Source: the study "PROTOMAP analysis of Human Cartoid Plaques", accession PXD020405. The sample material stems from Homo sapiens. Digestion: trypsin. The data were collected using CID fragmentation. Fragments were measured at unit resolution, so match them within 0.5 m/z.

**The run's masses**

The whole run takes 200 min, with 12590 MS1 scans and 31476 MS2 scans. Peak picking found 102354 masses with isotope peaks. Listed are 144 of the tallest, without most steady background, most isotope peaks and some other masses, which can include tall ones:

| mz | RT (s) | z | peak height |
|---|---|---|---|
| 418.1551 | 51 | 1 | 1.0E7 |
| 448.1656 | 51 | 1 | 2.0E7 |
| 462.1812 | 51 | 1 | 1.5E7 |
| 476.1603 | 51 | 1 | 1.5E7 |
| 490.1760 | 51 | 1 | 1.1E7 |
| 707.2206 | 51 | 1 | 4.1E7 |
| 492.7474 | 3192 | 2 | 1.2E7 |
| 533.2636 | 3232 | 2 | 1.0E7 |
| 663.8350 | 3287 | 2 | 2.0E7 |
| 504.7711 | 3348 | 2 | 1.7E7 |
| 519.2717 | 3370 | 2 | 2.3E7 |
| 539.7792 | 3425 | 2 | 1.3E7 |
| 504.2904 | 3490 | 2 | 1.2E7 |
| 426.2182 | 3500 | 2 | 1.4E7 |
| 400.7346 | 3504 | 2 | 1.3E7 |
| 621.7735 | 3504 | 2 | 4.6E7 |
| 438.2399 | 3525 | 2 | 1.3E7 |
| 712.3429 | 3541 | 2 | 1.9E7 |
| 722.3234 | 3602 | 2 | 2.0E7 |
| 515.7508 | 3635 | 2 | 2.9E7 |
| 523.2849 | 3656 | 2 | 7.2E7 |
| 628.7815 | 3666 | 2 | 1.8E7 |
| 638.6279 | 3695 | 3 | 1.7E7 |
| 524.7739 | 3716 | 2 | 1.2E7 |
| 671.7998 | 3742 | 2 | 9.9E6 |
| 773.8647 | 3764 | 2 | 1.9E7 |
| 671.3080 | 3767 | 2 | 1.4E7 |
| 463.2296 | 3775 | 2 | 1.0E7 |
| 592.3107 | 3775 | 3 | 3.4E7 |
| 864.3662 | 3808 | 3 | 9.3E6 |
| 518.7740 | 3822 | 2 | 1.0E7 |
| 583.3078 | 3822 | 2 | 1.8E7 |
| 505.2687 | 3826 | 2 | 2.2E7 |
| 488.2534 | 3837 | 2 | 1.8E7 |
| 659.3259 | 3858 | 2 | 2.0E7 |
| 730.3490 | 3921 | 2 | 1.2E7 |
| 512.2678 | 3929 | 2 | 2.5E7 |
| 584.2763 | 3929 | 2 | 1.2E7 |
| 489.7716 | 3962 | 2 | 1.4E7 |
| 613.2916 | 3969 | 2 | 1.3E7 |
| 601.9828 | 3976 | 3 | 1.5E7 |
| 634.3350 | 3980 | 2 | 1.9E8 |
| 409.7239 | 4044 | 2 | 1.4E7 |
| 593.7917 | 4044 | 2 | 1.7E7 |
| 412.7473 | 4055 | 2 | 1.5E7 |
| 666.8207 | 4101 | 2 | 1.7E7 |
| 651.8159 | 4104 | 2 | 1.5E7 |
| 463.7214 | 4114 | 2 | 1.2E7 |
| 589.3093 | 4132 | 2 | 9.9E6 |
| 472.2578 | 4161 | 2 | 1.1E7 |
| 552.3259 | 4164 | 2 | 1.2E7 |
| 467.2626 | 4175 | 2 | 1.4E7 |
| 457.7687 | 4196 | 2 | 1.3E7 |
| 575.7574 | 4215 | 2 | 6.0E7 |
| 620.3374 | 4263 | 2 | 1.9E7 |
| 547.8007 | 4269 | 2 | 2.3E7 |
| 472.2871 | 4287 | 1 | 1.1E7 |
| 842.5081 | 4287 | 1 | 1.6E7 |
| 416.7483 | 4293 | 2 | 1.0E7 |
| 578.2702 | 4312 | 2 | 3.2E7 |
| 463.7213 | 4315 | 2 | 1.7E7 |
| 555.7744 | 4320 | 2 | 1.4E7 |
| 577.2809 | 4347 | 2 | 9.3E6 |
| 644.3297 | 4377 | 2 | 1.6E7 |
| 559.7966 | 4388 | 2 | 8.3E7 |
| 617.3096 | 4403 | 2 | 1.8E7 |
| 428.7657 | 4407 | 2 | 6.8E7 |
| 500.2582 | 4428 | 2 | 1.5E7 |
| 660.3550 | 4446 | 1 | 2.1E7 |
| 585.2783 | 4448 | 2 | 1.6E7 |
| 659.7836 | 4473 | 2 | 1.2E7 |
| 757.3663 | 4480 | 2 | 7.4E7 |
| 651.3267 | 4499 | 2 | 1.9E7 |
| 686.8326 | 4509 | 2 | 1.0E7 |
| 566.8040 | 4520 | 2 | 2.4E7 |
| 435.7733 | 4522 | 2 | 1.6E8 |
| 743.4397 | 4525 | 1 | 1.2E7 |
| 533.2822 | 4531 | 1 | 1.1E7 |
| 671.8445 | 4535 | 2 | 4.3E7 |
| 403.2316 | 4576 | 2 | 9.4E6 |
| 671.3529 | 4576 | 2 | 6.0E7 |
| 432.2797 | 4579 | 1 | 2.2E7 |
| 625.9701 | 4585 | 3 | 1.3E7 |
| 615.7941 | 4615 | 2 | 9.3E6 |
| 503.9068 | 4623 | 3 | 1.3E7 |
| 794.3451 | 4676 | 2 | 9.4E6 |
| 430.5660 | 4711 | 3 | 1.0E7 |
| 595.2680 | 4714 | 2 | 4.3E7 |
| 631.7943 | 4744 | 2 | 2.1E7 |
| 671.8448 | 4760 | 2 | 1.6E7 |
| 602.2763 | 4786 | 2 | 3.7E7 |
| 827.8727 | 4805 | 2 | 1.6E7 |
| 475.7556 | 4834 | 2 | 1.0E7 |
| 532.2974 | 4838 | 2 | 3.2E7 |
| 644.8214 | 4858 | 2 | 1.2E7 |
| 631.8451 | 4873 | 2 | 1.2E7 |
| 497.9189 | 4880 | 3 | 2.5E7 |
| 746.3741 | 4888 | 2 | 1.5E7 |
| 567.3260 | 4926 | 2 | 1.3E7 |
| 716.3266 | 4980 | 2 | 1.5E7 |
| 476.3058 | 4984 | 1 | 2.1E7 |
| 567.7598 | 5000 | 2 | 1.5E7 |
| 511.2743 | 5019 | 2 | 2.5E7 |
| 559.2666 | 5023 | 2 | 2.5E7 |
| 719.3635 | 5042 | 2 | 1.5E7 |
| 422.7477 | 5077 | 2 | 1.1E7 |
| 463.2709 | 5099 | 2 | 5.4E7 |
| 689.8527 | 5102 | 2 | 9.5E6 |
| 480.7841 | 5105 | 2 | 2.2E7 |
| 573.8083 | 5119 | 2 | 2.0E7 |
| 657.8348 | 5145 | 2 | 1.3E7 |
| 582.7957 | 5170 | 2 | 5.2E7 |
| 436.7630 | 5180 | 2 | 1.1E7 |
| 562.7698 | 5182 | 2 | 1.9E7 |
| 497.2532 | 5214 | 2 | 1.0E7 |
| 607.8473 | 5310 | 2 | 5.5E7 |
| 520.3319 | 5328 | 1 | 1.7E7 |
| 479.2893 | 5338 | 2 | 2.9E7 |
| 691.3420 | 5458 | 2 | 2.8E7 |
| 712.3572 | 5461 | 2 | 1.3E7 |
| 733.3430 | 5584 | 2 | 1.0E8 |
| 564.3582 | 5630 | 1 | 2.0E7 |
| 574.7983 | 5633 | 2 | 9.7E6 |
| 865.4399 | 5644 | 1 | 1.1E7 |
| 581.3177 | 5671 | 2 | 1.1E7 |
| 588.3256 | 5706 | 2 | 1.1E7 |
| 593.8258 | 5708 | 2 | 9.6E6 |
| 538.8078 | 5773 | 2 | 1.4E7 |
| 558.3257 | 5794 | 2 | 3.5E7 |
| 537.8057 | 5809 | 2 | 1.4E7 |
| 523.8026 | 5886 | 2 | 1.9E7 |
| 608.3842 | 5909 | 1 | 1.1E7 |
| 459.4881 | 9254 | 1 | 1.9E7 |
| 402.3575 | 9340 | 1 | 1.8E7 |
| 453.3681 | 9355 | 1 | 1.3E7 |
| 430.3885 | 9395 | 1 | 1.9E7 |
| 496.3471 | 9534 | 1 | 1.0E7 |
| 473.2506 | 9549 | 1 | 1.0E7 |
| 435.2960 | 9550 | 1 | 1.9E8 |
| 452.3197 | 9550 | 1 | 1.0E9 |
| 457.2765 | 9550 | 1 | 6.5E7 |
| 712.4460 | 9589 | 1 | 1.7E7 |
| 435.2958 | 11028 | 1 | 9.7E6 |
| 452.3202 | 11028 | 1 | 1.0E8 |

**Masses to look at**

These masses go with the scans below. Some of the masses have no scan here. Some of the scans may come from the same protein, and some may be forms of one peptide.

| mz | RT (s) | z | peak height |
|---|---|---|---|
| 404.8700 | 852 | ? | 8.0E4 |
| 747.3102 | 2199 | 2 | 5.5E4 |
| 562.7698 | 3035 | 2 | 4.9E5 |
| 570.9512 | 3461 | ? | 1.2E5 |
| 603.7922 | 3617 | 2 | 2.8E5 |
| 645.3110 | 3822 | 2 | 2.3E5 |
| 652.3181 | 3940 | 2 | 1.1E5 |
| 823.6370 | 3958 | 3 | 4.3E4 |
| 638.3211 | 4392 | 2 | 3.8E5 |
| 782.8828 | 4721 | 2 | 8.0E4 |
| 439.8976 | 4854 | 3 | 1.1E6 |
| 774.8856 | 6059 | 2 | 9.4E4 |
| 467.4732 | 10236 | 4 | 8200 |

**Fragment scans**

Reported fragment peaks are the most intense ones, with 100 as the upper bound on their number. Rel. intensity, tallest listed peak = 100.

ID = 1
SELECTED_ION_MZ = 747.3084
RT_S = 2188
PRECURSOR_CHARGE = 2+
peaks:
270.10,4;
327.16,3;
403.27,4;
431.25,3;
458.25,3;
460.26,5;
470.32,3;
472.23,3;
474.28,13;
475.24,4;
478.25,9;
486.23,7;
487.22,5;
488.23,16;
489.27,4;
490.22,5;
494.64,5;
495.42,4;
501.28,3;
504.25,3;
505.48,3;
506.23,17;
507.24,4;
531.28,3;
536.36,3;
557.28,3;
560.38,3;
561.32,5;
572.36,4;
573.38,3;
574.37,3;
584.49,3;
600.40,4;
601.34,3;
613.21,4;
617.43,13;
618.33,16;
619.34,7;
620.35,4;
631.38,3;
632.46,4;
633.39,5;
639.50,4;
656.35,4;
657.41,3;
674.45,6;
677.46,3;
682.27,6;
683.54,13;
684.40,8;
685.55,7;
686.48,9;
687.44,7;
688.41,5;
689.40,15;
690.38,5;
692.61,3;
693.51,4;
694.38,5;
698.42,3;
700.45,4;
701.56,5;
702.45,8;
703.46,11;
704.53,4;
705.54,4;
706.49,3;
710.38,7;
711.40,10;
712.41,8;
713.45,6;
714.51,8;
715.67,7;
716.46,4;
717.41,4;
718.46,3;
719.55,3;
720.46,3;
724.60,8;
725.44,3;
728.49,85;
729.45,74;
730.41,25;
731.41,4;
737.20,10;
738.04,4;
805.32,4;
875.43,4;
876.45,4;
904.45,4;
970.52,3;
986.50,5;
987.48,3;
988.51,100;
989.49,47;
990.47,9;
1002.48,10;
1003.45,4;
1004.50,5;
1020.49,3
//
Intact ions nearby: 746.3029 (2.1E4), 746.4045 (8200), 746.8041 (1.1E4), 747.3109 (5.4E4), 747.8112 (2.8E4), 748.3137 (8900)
Interpretation: GP[Oxidation]DGYP[Oxidation]GEAGSP[Oxidation]GER (about even)
Source protein: Collagen alpha-2(VI) chain (COL6A2, P12110), if the peptide is right
Labelled peaks: 474.28 y4, 475.24 y4 isotope, 478.25 a5, 488.23 b5-H2O, 489.27 b5-H2O isotope, 506.23 b5, 507.24 b5 isotope, 561.32 y5, 618.33 y6, 689.40 y7, 690.38 y7 isotope, 805.32 b8, 875.43 y9, 970.52 y10-H2O, 988.51 y10, 989.49 y10 isotope, 1002.48 b11-H2O, 1003.45 b11-H2O isotope, 1020.49 b11

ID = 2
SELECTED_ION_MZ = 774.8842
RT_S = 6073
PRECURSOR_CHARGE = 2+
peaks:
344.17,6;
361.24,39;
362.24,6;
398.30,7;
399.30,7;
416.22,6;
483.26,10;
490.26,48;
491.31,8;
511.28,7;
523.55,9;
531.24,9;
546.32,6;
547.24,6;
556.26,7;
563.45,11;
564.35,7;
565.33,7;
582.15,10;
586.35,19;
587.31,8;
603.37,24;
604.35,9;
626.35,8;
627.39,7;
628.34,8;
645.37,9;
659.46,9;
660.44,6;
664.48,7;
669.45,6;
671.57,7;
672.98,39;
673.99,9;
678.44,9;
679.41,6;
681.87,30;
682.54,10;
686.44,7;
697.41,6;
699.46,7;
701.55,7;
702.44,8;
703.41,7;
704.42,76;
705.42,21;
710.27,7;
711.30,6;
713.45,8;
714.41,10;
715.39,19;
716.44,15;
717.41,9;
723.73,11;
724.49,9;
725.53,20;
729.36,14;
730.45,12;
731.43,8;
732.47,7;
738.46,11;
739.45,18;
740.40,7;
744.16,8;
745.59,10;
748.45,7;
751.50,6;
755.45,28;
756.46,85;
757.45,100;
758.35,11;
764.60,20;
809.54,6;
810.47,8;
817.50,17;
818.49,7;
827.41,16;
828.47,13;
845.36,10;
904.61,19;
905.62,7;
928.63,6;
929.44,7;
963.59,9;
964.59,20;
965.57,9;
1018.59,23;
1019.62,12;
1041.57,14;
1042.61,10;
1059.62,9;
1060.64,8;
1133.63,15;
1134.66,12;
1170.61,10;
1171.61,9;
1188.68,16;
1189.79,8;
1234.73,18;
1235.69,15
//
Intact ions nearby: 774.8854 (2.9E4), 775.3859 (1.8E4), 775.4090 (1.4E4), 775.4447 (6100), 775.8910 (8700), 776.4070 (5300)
Interpretation: VSQTDNSITLEWR (almost certain)
Source protein: Tenascin (TNC, P24821)
Labelled peaks: 344.17 y2-NH3, 361.24 y2, 362.24 y2 isotope, 398.30 b4-H2O, 399.30 b4-NH3, 416.22 b4, 490.26 y3, 491.31 y3 isotope, 531.24 b5, 586.35 y4-NH3, 587.31 y4-NH3 isotope, 603.37 y4, 604.35 y4 isotope, 628.34 b6-NH3, 645.37 b6, 672.98 y11-H2O^2+, 681.87 y11^2+, 686.44 y5-H2O, 704.42 y5, 705.42 y5 isotope, 714.41 b7-H2O, 715.39 b7-NH3, 725.53 y12^2+, 817.50 y6, 818.49 y6 isotope, 827.41 b8-H2O, 845.36 b8, 904.61 y7, 905.62 y7 isotope, 928.63 b9-H2O, 929.44 b9-NH3, 1018.59 y8, 1019.62 y8 isotope, 1041.57 b10-H2O, 1042.61 b10-H2O isotope, 1059.62 b10, 1060.64 b10 isotope, 1133.63 y9, 1134.66 y9 isotope, 1170.61 b11-H2O, 1188.68 b11, 1189.79 b11 isotope, 1234.73 y10, 1235.69 y10 isotope

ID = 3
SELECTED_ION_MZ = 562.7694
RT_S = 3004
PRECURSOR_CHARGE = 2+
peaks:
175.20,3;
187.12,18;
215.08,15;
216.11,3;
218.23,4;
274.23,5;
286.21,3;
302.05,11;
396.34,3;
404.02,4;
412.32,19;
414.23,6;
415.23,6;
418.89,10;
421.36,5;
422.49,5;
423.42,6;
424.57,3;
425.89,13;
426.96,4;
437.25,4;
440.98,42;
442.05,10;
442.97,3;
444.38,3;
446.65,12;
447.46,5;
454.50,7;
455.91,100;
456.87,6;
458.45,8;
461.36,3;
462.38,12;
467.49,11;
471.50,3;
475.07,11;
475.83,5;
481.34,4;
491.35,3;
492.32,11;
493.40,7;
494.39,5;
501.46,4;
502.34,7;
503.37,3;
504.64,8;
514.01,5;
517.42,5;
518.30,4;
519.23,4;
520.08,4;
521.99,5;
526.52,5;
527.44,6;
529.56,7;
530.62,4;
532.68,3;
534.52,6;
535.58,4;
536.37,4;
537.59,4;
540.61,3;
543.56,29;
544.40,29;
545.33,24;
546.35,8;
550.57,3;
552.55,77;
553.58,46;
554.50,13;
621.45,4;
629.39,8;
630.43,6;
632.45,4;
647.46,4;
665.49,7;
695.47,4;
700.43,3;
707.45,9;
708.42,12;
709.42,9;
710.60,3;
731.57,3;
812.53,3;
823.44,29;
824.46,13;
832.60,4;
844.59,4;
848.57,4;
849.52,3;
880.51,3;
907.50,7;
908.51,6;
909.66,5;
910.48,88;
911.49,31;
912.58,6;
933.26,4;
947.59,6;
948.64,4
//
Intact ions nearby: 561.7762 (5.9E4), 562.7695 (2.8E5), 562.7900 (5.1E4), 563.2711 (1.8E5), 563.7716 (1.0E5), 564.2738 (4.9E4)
Interpretation: TISPM[Oxidation]VM[Oxidation]DAK (less likely); TISP[Oxidation]MVM[Oxidation]DAK (less likely); TISP[Oxidation]M[Oxidation]VMDAK (less likely)
The fragments leave the site open.
Source protein: Vinculin (VCL, P18206)
Labelled peaks (best match): 187.12 a2, 215.08 b2, 218.23 y2, 274.23 a3, 302.05 b3, 412.32 y7^2+, 455.91 y8^2+, 823.44 y7, 824.46 y7 isotope, 907.50 b8, 910.48 y8, 911.49 y8 isotope

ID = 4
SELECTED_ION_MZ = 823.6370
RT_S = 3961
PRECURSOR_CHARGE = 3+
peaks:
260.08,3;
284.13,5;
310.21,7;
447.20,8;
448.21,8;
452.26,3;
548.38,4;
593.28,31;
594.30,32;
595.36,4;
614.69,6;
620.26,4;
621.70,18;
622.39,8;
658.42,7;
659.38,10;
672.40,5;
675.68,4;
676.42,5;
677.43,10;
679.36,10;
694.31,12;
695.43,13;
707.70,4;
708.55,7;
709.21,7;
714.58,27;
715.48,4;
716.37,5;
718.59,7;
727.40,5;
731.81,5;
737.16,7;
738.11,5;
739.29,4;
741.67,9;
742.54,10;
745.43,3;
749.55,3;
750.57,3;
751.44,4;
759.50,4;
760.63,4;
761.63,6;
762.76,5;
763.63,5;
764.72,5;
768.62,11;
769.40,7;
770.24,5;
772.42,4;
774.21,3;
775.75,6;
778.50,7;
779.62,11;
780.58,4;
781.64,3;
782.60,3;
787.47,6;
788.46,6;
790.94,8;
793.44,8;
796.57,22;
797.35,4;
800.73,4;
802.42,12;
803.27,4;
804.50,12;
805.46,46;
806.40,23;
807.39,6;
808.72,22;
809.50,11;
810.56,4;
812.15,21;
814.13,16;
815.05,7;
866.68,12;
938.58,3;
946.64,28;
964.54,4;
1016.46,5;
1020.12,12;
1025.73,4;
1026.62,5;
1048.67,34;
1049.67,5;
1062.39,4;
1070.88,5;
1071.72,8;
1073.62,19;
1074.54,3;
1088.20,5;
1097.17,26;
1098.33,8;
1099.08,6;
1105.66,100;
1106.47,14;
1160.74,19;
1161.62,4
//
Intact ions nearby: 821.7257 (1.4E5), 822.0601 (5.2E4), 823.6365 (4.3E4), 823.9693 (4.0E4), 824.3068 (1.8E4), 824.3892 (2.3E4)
Interpretation: no reliable match

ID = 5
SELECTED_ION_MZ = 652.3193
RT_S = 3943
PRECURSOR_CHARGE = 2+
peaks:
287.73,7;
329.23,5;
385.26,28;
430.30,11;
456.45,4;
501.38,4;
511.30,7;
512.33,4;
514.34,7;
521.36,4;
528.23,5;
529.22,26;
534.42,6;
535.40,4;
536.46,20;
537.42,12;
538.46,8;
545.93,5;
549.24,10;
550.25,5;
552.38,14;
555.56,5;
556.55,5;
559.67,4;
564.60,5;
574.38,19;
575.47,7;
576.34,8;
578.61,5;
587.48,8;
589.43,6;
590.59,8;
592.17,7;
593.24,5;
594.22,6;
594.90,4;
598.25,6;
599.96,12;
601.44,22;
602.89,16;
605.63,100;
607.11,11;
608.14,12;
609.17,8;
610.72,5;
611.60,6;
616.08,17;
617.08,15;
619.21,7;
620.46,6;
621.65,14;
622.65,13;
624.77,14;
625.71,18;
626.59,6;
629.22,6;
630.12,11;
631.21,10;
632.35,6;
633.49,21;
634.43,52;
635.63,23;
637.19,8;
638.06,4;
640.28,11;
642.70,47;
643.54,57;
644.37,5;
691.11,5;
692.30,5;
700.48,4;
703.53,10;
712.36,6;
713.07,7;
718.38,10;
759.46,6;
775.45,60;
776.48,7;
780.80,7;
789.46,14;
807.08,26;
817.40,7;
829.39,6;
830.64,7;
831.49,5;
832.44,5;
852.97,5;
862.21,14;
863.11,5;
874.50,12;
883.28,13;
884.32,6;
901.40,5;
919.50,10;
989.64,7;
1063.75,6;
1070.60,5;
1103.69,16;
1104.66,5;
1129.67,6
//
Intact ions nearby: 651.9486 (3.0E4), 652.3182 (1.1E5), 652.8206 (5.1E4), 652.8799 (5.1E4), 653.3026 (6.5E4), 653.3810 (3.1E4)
Interpretation: VTNDVC[Propionamide]SEPLR (highly likely)
Source protein: Latent-transforming growth factor beta-binding protein 2 (LTBP2, Q14767)
Labelled peaks: 385.26 y3, 430.30 b4, 511.30 b5-H2O, 514.34 y4, 529.22 b5, 552.38 y9^2+, 601.44 y5, 602.89 y10^2+, 643.54 p-H2O^2+, 703.53 b6, 775.45 y6, 776.48 y6 isotope, 874.50 y7, 901.40 b8-H2O, 919.50 b8, 989.64 y8, 1103.69 y9, 1104.66 y9 isotope, 1129.67 b10

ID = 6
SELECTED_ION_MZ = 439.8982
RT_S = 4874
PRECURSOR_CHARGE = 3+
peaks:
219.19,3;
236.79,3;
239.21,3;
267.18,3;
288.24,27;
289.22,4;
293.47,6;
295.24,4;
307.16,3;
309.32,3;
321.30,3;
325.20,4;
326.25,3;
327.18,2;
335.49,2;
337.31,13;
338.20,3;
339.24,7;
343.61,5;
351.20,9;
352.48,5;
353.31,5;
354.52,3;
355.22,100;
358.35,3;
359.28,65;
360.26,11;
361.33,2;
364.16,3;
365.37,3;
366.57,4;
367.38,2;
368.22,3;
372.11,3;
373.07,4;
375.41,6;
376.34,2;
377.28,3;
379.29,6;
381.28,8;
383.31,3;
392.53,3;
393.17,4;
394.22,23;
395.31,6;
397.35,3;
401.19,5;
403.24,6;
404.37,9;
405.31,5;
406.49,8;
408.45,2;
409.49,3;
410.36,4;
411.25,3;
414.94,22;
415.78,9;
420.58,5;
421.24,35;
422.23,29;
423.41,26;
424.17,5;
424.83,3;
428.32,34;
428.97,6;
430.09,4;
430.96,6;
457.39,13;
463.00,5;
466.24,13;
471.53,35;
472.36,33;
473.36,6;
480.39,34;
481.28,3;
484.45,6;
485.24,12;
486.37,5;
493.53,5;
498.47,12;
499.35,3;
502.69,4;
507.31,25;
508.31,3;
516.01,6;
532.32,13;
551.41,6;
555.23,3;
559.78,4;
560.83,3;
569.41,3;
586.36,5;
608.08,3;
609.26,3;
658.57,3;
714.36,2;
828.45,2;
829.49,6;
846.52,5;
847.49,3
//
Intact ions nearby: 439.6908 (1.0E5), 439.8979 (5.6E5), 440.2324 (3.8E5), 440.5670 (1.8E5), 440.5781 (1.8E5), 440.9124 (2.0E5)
Interpretation: none found

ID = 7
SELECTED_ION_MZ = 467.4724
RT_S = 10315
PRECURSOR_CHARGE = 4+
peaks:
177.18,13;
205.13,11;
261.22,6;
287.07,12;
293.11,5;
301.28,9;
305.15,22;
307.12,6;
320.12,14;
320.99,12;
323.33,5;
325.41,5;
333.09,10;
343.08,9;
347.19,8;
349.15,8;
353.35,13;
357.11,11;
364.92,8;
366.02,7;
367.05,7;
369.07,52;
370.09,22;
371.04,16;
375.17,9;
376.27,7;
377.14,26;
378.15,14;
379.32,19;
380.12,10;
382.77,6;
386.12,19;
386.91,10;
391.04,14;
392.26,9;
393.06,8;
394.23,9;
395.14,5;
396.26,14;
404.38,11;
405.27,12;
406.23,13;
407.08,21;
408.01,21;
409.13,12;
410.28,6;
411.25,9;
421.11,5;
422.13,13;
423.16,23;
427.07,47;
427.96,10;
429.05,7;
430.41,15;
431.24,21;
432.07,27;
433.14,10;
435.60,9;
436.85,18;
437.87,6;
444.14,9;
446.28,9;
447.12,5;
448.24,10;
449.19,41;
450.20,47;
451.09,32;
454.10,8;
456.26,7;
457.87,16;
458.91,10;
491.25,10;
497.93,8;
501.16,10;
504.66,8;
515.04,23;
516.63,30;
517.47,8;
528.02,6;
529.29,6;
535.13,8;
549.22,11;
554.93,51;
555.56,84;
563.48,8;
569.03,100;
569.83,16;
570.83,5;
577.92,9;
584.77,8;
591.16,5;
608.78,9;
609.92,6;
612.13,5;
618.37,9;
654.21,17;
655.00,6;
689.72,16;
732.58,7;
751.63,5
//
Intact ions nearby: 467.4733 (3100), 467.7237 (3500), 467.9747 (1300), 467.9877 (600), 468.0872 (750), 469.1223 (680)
Interpretation: none found

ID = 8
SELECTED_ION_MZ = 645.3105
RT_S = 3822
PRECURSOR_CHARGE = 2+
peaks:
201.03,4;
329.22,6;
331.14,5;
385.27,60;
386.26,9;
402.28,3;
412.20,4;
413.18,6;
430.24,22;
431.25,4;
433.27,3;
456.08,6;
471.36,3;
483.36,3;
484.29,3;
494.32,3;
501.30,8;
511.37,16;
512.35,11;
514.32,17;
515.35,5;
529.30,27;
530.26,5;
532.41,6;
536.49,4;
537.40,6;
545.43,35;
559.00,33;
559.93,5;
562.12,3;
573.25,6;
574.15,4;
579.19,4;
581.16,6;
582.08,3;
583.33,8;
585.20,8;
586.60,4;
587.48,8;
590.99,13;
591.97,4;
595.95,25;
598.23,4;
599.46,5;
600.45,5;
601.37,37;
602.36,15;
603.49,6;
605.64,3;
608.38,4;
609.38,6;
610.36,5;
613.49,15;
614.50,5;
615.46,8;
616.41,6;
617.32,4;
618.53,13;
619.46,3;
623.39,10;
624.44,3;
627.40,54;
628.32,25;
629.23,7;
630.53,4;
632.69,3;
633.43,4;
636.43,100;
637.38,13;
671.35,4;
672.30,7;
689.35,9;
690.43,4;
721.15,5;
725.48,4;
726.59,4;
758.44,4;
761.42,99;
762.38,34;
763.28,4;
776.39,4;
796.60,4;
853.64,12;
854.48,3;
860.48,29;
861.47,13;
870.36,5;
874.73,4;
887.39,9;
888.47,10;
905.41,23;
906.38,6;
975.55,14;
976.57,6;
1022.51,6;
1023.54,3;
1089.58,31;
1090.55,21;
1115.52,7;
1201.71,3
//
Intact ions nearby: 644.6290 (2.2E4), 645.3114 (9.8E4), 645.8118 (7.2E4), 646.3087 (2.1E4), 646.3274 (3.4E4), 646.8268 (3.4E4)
Against scan 5, the neutral mass is about 14.02 Da lighter. Recurring here: that scan's b4, b5, y3, y4 and y5. Moved by the same mass: that scan's b6 to 689.35, b8 to 905.41, b10 to 1115.52, y6 to 761.42, y7 to 860.48.
Interpretation: VTNDVC[Carbamidomethyl]SEPLR (almost certain)
Source protein: Latent-transforming growth factor beta-binding protein 2 (LTBP2, Q14767)
Labelled peaks: 385.27 y3, 386.26 y3 isotope, 402.28 a4, 412.20 b4-H2O, 413.18 b4-NH3, 430.24 b4, 431.25 b4 isotope, 501.30 a5, 511.37 b5-H2O, 514.32 y4, 515.35 y4 isotope, 529.30 b5, 530.26 b5 isotope, 545.43 y9^2+, 583.33 y5-H2O, 595.95 y10^2+, 601.37 y5, 602.36 y5 isotope, 636.43 p-H2O^2+, 671.35 b6-H2O, 672.30 b6-NH3, 689.35 b6, 690.43 b6 isotope, 758.44 b7-H2O, 761.42 y6, 762.38 y6 isotope, 776.39 b7, 860.48 y7, 861.47 y7 isotope, 887.39 b8-H2O, 888.47 b8-NH3, 905.41 b8, 906.38 b8 isotope, 975.55 y8, 976.57 y8 isotope, 1089.58 y9, 1090.55 y9 isotope, 1115.52 b10

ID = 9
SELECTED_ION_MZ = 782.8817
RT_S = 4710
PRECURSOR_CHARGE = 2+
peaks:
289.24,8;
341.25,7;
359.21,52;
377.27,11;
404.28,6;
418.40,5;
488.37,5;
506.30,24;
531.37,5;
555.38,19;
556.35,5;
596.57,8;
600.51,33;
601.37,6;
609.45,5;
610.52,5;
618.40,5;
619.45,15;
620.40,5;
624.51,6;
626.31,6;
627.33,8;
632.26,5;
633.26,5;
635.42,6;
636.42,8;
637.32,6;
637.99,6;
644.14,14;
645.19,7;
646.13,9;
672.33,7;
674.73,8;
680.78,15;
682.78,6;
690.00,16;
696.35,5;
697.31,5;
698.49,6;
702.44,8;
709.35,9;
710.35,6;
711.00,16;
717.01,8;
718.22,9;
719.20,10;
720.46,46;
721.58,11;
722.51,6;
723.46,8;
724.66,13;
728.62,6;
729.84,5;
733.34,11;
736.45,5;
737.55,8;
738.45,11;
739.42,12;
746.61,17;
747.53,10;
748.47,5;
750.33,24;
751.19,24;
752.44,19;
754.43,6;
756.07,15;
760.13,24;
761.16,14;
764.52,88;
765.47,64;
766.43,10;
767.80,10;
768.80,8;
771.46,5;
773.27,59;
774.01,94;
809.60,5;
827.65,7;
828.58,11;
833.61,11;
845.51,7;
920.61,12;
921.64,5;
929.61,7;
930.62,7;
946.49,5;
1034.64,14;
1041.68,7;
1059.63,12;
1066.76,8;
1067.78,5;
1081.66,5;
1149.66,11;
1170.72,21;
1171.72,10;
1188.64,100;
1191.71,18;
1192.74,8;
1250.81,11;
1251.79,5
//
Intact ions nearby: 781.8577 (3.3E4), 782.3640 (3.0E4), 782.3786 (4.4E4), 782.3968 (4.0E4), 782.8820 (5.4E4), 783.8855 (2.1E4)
Compared with scan 2, this peptide measures about 16.00 Da heavier. Shared peaks include that scan's b5, b8, b10 and b11. Shifted by that mass: scan 2's y2 to 377.27, y3 to 506.30, y4 to 619.45, y5 to 720.46, y6 to 833.61.
Interpretation: VSQTDNSITLEW[Oxidation]R (more likely than not)
Source protein: Tenascin (TNC, P24821), if the peptide is right
Labelled peaks: 359.21 y2-H2O, 377.27 y2, 488.37 y3-H2O, 506.30 y3, 531.37 b5, 619.45 y4, 620.40 y4 isotope, 627.33 b6-H2O, 690.00 y11^2+, 702.44 y5-H2O, 720.46 y5, 721.58 y5 isotope, 733.34 y12^2+, 774.01 p-H2O^2+, 833.61 y6, 845.51 b8, 920.61 y7, 921.64 y7 isotope, 946.49 b9, 1034.64 y8, 1041.68 b10-H2O, 1059.63 b10, 1149.66 y9, 1170.72 b11-H2O, 1171.72 b11-H2O isotope, 1188.64 b11, 1250.81 y10, 1251.79 y10 isotope

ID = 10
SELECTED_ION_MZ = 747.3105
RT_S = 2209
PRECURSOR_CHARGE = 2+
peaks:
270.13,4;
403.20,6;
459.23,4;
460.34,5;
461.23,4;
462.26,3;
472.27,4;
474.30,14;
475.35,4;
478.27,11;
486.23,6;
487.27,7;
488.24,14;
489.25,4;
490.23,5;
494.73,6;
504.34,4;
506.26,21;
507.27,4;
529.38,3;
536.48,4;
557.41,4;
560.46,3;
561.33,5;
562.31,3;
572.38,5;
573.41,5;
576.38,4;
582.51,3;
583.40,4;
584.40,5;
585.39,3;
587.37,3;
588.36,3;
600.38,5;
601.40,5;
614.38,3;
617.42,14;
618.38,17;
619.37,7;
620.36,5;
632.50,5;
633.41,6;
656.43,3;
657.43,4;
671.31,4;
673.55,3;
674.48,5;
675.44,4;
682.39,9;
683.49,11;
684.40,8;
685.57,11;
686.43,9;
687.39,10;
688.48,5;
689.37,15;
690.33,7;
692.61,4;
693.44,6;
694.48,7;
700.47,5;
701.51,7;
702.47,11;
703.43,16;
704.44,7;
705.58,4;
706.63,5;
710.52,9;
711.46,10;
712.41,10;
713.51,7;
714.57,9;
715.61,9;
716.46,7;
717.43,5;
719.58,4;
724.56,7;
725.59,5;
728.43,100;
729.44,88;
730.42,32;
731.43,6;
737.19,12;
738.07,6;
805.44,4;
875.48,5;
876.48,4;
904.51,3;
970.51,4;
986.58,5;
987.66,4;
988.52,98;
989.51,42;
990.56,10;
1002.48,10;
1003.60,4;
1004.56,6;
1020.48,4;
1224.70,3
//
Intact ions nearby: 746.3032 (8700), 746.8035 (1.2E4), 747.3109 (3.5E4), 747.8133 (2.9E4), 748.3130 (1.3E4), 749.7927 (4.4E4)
Interpretation: GP[Oxidation]DGYP[Oxidation]GEAGSP[Oxidation]GER (about even)
Source protein: Collagen alpha-2(VI) chain (COL6A2, P12110), if the peptide is right
Labelled peaks: 474.30 y4, 475.35 y4 isotope, 478.27 a5, 488.24 b5-H2O, 506.26 b5, 507.27 b5 isotope, 561.33 y5, 600.38 y6-H2O, 618.38 y6, 689.37 y7, 690.33 y7 isotope, 805.44 b8, 875.48 y9, 970.51 y10-H2O, 988.52 y10, 989.51 y10 isotope, 1002.48 b11-H2O, 1003.60 b11-H2O isotope, 1020.48 b11

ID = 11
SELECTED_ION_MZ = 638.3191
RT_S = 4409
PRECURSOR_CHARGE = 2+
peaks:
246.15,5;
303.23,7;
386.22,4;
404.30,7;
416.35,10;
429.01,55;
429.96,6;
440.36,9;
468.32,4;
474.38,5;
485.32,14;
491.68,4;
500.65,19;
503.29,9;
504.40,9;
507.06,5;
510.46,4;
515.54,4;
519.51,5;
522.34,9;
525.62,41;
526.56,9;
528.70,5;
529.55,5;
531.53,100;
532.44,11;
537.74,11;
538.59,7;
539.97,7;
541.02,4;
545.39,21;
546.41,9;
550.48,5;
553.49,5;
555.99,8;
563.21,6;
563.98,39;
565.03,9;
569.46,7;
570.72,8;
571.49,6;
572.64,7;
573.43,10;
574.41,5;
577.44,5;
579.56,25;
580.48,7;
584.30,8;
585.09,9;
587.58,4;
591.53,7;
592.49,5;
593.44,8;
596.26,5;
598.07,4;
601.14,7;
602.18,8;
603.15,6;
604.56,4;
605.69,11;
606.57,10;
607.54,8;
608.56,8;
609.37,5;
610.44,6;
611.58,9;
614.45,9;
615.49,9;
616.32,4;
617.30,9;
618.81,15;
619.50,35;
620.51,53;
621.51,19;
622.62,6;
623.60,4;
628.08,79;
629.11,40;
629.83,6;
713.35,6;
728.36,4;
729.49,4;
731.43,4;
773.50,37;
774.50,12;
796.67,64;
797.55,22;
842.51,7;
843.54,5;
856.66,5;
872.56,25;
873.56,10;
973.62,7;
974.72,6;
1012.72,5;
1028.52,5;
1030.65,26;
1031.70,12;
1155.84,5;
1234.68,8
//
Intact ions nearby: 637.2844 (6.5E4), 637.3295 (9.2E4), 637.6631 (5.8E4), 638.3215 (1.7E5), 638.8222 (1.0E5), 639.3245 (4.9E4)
Interpretation: C[Propionamide]AGTVEVEIQR (about even)
Source protein: Scavenger receptor cysteine-rich type 1 protein M130 (CD163, Q86VB7), if the peptide is right
Labelled peaks: 246.15 b2, 386.22 b4-H2O, 404.30 b4, 416.35 y3, 485.32 b5-H2O, 503.29 b5, 545.39 y4, 546.41 y4 isotope, 614.45 b6-H2O, 713.35 b7-H2O, 731.43 b7, 773.50 y6, 774.50 y6 isotope, 842.51 b8-H2O, 843.54 b8-H2O isotope, 872.56 y7, 873.56 y7 isotope, 1012.72 y9-H2O, 1030.65 y9, 1031.70 y9 isotope

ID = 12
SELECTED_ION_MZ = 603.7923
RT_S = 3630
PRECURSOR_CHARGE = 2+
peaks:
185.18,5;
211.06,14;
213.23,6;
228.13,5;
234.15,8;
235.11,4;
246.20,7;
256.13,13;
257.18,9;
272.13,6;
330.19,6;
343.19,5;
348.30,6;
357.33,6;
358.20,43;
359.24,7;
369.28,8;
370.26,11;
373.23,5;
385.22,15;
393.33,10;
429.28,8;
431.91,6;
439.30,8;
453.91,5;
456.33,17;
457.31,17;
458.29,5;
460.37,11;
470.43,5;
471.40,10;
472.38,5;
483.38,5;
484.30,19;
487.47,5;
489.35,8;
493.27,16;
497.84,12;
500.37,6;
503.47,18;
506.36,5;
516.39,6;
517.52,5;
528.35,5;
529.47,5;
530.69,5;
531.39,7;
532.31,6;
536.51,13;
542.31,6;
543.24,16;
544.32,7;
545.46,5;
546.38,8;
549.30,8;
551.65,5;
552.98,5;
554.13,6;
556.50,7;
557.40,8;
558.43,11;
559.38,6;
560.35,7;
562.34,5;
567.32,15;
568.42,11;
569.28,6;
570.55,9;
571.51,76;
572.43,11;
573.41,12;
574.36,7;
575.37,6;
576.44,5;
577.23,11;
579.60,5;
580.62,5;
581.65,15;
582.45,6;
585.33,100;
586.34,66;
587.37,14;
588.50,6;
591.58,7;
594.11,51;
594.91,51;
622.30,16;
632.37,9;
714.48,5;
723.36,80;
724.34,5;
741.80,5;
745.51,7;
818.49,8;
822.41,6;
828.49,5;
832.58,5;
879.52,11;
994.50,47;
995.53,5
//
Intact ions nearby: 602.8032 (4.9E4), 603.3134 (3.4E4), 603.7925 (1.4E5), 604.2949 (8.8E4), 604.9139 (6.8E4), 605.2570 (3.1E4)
Interpretation: LVDGVTEC[Carbamidomethyl]SGR[Methyl] (highly likely)
Source protein: Scavenger receptor cysteine-rich type 1 protein M130 (CD163, Q86VB7)
Labelled peaks: 185.18 a2, 213.23 b2, 246.20 y2, 357.33 a4, 385.22 b4, 456.33 a5, 484.30 b5, 493.27 y4, 497.84 y9^2+, 557.40 a6, 567.32 b6-H2O, 585.33 b6, 622.30 y5, 714.48 b7, 723.36 y6, 724.34 y6 isotope, 822.41 y7, 879.52 y8, 994.50 y9, 995.53 y9 isotope

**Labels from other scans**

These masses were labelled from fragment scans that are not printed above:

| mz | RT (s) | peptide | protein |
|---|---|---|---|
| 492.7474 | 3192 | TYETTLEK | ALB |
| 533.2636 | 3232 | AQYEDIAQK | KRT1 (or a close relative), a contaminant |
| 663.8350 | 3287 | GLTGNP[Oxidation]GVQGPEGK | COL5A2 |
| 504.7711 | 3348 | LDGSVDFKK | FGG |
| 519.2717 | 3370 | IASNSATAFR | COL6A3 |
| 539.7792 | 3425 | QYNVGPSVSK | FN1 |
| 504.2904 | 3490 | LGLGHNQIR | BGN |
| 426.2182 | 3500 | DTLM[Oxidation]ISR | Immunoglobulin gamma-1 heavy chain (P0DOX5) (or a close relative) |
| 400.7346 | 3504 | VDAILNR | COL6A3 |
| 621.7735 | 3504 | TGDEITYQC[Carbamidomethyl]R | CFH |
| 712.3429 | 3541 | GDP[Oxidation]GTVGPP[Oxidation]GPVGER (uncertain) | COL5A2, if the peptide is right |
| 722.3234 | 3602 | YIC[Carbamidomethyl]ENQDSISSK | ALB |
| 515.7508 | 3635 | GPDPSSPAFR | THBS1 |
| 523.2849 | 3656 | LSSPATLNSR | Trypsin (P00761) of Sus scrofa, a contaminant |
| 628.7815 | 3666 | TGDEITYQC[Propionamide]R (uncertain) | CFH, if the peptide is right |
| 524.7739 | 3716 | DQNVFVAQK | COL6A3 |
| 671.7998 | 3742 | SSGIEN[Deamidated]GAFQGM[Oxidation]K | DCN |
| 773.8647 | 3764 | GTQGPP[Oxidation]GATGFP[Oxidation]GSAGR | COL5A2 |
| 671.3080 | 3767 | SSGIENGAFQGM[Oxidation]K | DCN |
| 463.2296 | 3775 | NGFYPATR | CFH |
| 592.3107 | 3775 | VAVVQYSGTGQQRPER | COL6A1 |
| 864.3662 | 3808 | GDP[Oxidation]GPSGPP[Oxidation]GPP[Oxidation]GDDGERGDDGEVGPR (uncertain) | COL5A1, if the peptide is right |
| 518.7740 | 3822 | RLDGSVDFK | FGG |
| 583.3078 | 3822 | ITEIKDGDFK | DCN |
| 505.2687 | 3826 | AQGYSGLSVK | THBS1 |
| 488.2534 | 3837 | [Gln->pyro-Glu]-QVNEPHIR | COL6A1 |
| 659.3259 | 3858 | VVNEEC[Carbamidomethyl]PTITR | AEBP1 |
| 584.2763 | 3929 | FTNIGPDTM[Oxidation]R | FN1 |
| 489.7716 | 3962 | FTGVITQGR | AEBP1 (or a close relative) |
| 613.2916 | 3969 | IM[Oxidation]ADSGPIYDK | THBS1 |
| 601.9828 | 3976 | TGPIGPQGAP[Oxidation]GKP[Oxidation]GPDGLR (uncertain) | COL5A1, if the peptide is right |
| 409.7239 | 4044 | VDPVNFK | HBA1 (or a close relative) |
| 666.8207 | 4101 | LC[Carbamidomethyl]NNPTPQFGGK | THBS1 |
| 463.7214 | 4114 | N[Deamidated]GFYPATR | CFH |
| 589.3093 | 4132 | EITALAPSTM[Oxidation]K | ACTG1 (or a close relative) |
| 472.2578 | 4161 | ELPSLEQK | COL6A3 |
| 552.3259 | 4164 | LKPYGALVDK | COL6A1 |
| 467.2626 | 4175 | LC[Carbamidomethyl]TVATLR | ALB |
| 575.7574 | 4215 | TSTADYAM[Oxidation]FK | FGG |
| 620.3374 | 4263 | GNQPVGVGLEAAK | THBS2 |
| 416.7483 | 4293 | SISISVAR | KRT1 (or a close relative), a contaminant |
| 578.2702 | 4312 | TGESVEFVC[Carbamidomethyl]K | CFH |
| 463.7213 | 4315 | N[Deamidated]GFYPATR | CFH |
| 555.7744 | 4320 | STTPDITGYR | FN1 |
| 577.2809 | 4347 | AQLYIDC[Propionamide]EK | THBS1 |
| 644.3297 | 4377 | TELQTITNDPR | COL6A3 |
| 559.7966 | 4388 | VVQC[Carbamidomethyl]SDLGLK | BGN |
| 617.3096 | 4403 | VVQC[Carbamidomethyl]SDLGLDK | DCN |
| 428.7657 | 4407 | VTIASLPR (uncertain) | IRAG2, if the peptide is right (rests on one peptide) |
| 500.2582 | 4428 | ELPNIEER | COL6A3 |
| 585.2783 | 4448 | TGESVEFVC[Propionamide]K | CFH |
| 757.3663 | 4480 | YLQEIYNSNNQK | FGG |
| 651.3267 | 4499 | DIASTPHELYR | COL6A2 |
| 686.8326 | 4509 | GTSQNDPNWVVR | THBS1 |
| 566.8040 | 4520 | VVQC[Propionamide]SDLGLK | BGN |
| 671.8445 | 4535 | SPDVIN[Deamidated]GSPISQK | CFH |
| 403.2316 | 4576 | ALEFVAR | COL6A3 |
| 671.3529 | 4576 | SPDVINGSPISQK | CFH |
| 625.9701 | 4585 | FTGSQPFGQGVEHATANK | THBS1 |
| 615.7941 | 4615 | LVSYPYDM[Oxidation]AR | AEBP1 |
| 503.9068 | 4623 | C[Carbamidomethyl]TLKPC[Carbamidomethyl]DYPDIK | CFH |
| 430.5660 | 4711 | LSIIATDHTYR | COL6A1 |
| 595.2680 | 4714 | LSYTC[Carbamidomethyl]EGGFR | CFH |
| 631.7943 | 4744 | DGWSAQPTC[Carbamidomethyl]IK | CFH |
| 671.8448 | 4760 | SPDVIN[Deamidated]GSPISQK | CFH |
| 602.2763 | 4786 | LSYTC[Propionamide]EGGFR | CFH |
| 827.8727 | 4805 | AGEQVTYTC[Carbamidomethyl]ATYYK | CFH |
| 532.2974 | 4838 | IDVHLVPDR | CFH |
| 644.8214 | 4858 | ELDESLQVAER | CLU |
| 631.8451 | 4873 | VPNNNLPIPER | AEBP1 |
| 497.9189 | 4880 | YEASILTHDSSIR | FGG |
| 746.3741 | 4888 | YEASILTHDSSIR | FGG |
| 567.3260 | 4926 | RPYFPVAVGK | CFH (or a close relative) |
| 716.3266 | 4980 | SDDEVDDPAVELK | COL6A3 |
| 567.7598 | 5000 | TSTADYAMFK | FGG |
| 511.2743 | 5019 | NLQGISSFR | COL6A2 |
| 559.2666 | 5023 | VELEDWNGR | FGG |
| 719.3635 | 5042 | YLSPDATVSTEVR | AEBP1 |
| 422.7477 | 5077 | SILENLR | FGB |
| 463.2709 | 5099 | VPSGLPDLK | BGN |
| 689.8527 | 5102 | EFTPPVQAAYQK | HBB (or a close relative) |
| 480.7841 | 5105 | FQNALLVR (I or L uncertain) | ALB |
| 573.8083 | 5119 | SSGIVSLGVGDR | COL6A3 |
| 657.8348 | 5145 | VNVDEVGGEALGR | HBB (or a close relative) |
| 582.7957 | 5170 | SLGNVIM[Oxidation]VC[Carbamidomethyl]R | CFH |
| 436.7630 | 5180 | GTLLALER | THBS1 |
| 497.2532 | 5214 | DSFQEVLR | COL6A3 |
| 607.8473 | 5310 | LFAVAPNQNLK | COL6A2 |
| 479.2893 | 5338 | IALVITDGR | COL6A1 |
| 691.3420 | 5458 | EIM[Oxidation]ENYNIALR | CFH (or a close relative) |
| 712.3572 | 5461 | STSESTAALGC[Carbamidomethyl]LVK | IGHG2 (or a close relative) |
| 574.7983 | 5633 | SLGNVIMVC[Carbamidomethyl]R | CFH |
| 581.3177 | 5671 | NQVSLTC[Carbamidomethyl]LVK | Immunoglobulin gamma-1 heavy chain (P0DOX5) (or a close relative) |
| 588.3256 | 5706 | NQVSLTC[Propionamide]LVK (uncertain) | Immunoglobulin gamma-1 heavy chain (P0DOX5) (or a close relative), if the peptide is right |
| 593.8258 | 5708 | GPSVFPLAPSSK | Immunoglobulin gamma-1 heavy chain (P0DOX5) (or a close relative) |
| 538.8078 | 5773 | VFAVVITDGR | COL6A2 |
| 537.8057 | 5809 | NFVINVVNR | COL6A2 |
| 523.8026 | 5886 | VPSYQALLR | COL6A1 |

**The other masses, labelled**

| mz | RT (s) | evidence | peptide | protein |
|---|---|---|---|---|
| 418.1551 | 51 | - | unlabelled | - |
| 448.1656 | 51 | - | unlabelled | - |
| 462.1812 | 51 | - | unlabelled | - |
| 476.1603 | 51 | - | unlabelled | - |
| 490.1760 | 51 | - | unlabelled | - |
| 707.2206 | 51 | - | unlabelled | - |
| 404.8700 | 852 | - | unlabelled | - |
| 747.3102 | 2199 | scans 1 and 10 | GP[Oxidation]DGYP[Oxidation]GEAGSP[Oxidation]GER (uncertain) | COL6A2, if the peptide is right |
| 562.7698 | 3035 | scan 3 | TISPM[Oxidation]VM[Oxidation]DAK (site uncertain) | VCL |
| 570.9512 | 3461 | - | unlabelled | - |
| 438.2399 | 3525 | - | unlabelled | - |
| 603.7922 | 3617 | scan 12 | LVDGVTEC[Carbamidomethyl]SGR[Methyl] | CD163 |
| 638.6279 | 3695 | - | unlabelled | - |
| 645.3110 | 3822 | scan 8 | VTNDVC[Carbamidomethyl]SEPLR | LTBP2 |
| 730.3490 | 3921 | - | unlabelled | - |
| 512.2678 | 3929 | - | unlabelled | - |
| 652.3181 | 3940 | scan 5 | VTNDVC[Propionamide]SEPLR | LTBP2 |
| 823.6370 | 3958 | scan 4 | unlabelled | - |
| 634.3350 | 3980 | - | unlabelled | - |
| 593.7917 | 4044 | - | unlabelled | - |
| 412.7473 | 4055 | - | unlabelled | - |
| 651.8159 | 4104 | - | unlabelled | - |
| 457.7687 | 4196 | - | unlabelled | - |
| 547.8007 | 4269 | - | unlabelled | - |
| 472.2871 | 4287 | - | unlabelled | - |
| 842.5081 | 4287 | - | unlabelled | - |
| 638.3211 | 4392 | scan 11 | C[Propionamide]AGTVEVEIQR (uncertain) | CD163, if the peptide is right |
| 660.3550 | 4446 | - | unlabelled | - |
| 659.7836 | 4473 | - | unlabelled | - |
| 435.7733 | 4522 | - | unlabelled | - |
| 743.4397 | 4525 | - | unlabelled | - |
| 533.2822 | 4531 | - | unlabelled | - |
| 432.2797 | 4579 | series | likely an ethoxylated polymer, in a series with steps of C2H4O | - |
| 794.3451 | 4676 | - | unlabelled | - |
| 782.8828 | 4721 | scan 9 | VSQTDNSITLEW[Oxidation]R (uncertain) | TNC, if the peptide is right |
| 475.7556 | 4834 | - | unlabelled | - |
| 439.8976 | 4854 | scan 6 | unlabelled | - |
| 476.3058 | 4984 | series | likely an ethoxylated polymer, in a series with steps of C2H4O | - |
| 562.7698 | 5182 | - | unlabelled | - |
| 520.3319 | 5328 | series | likely an ethoxylated polymer, in a series with steps of C2H4O | - |
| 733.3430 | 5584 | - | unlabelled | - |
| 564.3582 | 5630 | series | likely an ethoxylated polymer, in a series with steps of C2H4O | - |
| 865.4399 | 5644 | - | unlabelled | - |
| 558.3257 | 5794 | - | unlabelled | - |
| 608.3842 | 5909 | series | likely an ethoxylated polymer, in a series with steps of C2H4O | - |
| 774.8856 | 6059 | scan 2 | VSQTDNSITLEWR | TNC |
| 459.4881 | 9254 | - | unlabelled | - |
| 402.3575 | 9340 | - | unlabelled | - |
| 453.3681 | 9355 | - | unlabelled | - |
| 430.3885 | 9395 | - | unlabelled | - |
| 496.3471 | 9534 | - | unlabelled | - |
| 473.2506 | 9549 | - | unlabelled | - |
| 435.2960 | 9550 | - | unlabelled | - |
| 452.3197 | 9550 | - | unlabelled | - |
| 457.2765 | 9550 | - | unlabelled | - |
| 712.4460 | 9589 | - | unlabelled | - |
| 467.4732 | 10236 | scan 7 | unlabelled | - |
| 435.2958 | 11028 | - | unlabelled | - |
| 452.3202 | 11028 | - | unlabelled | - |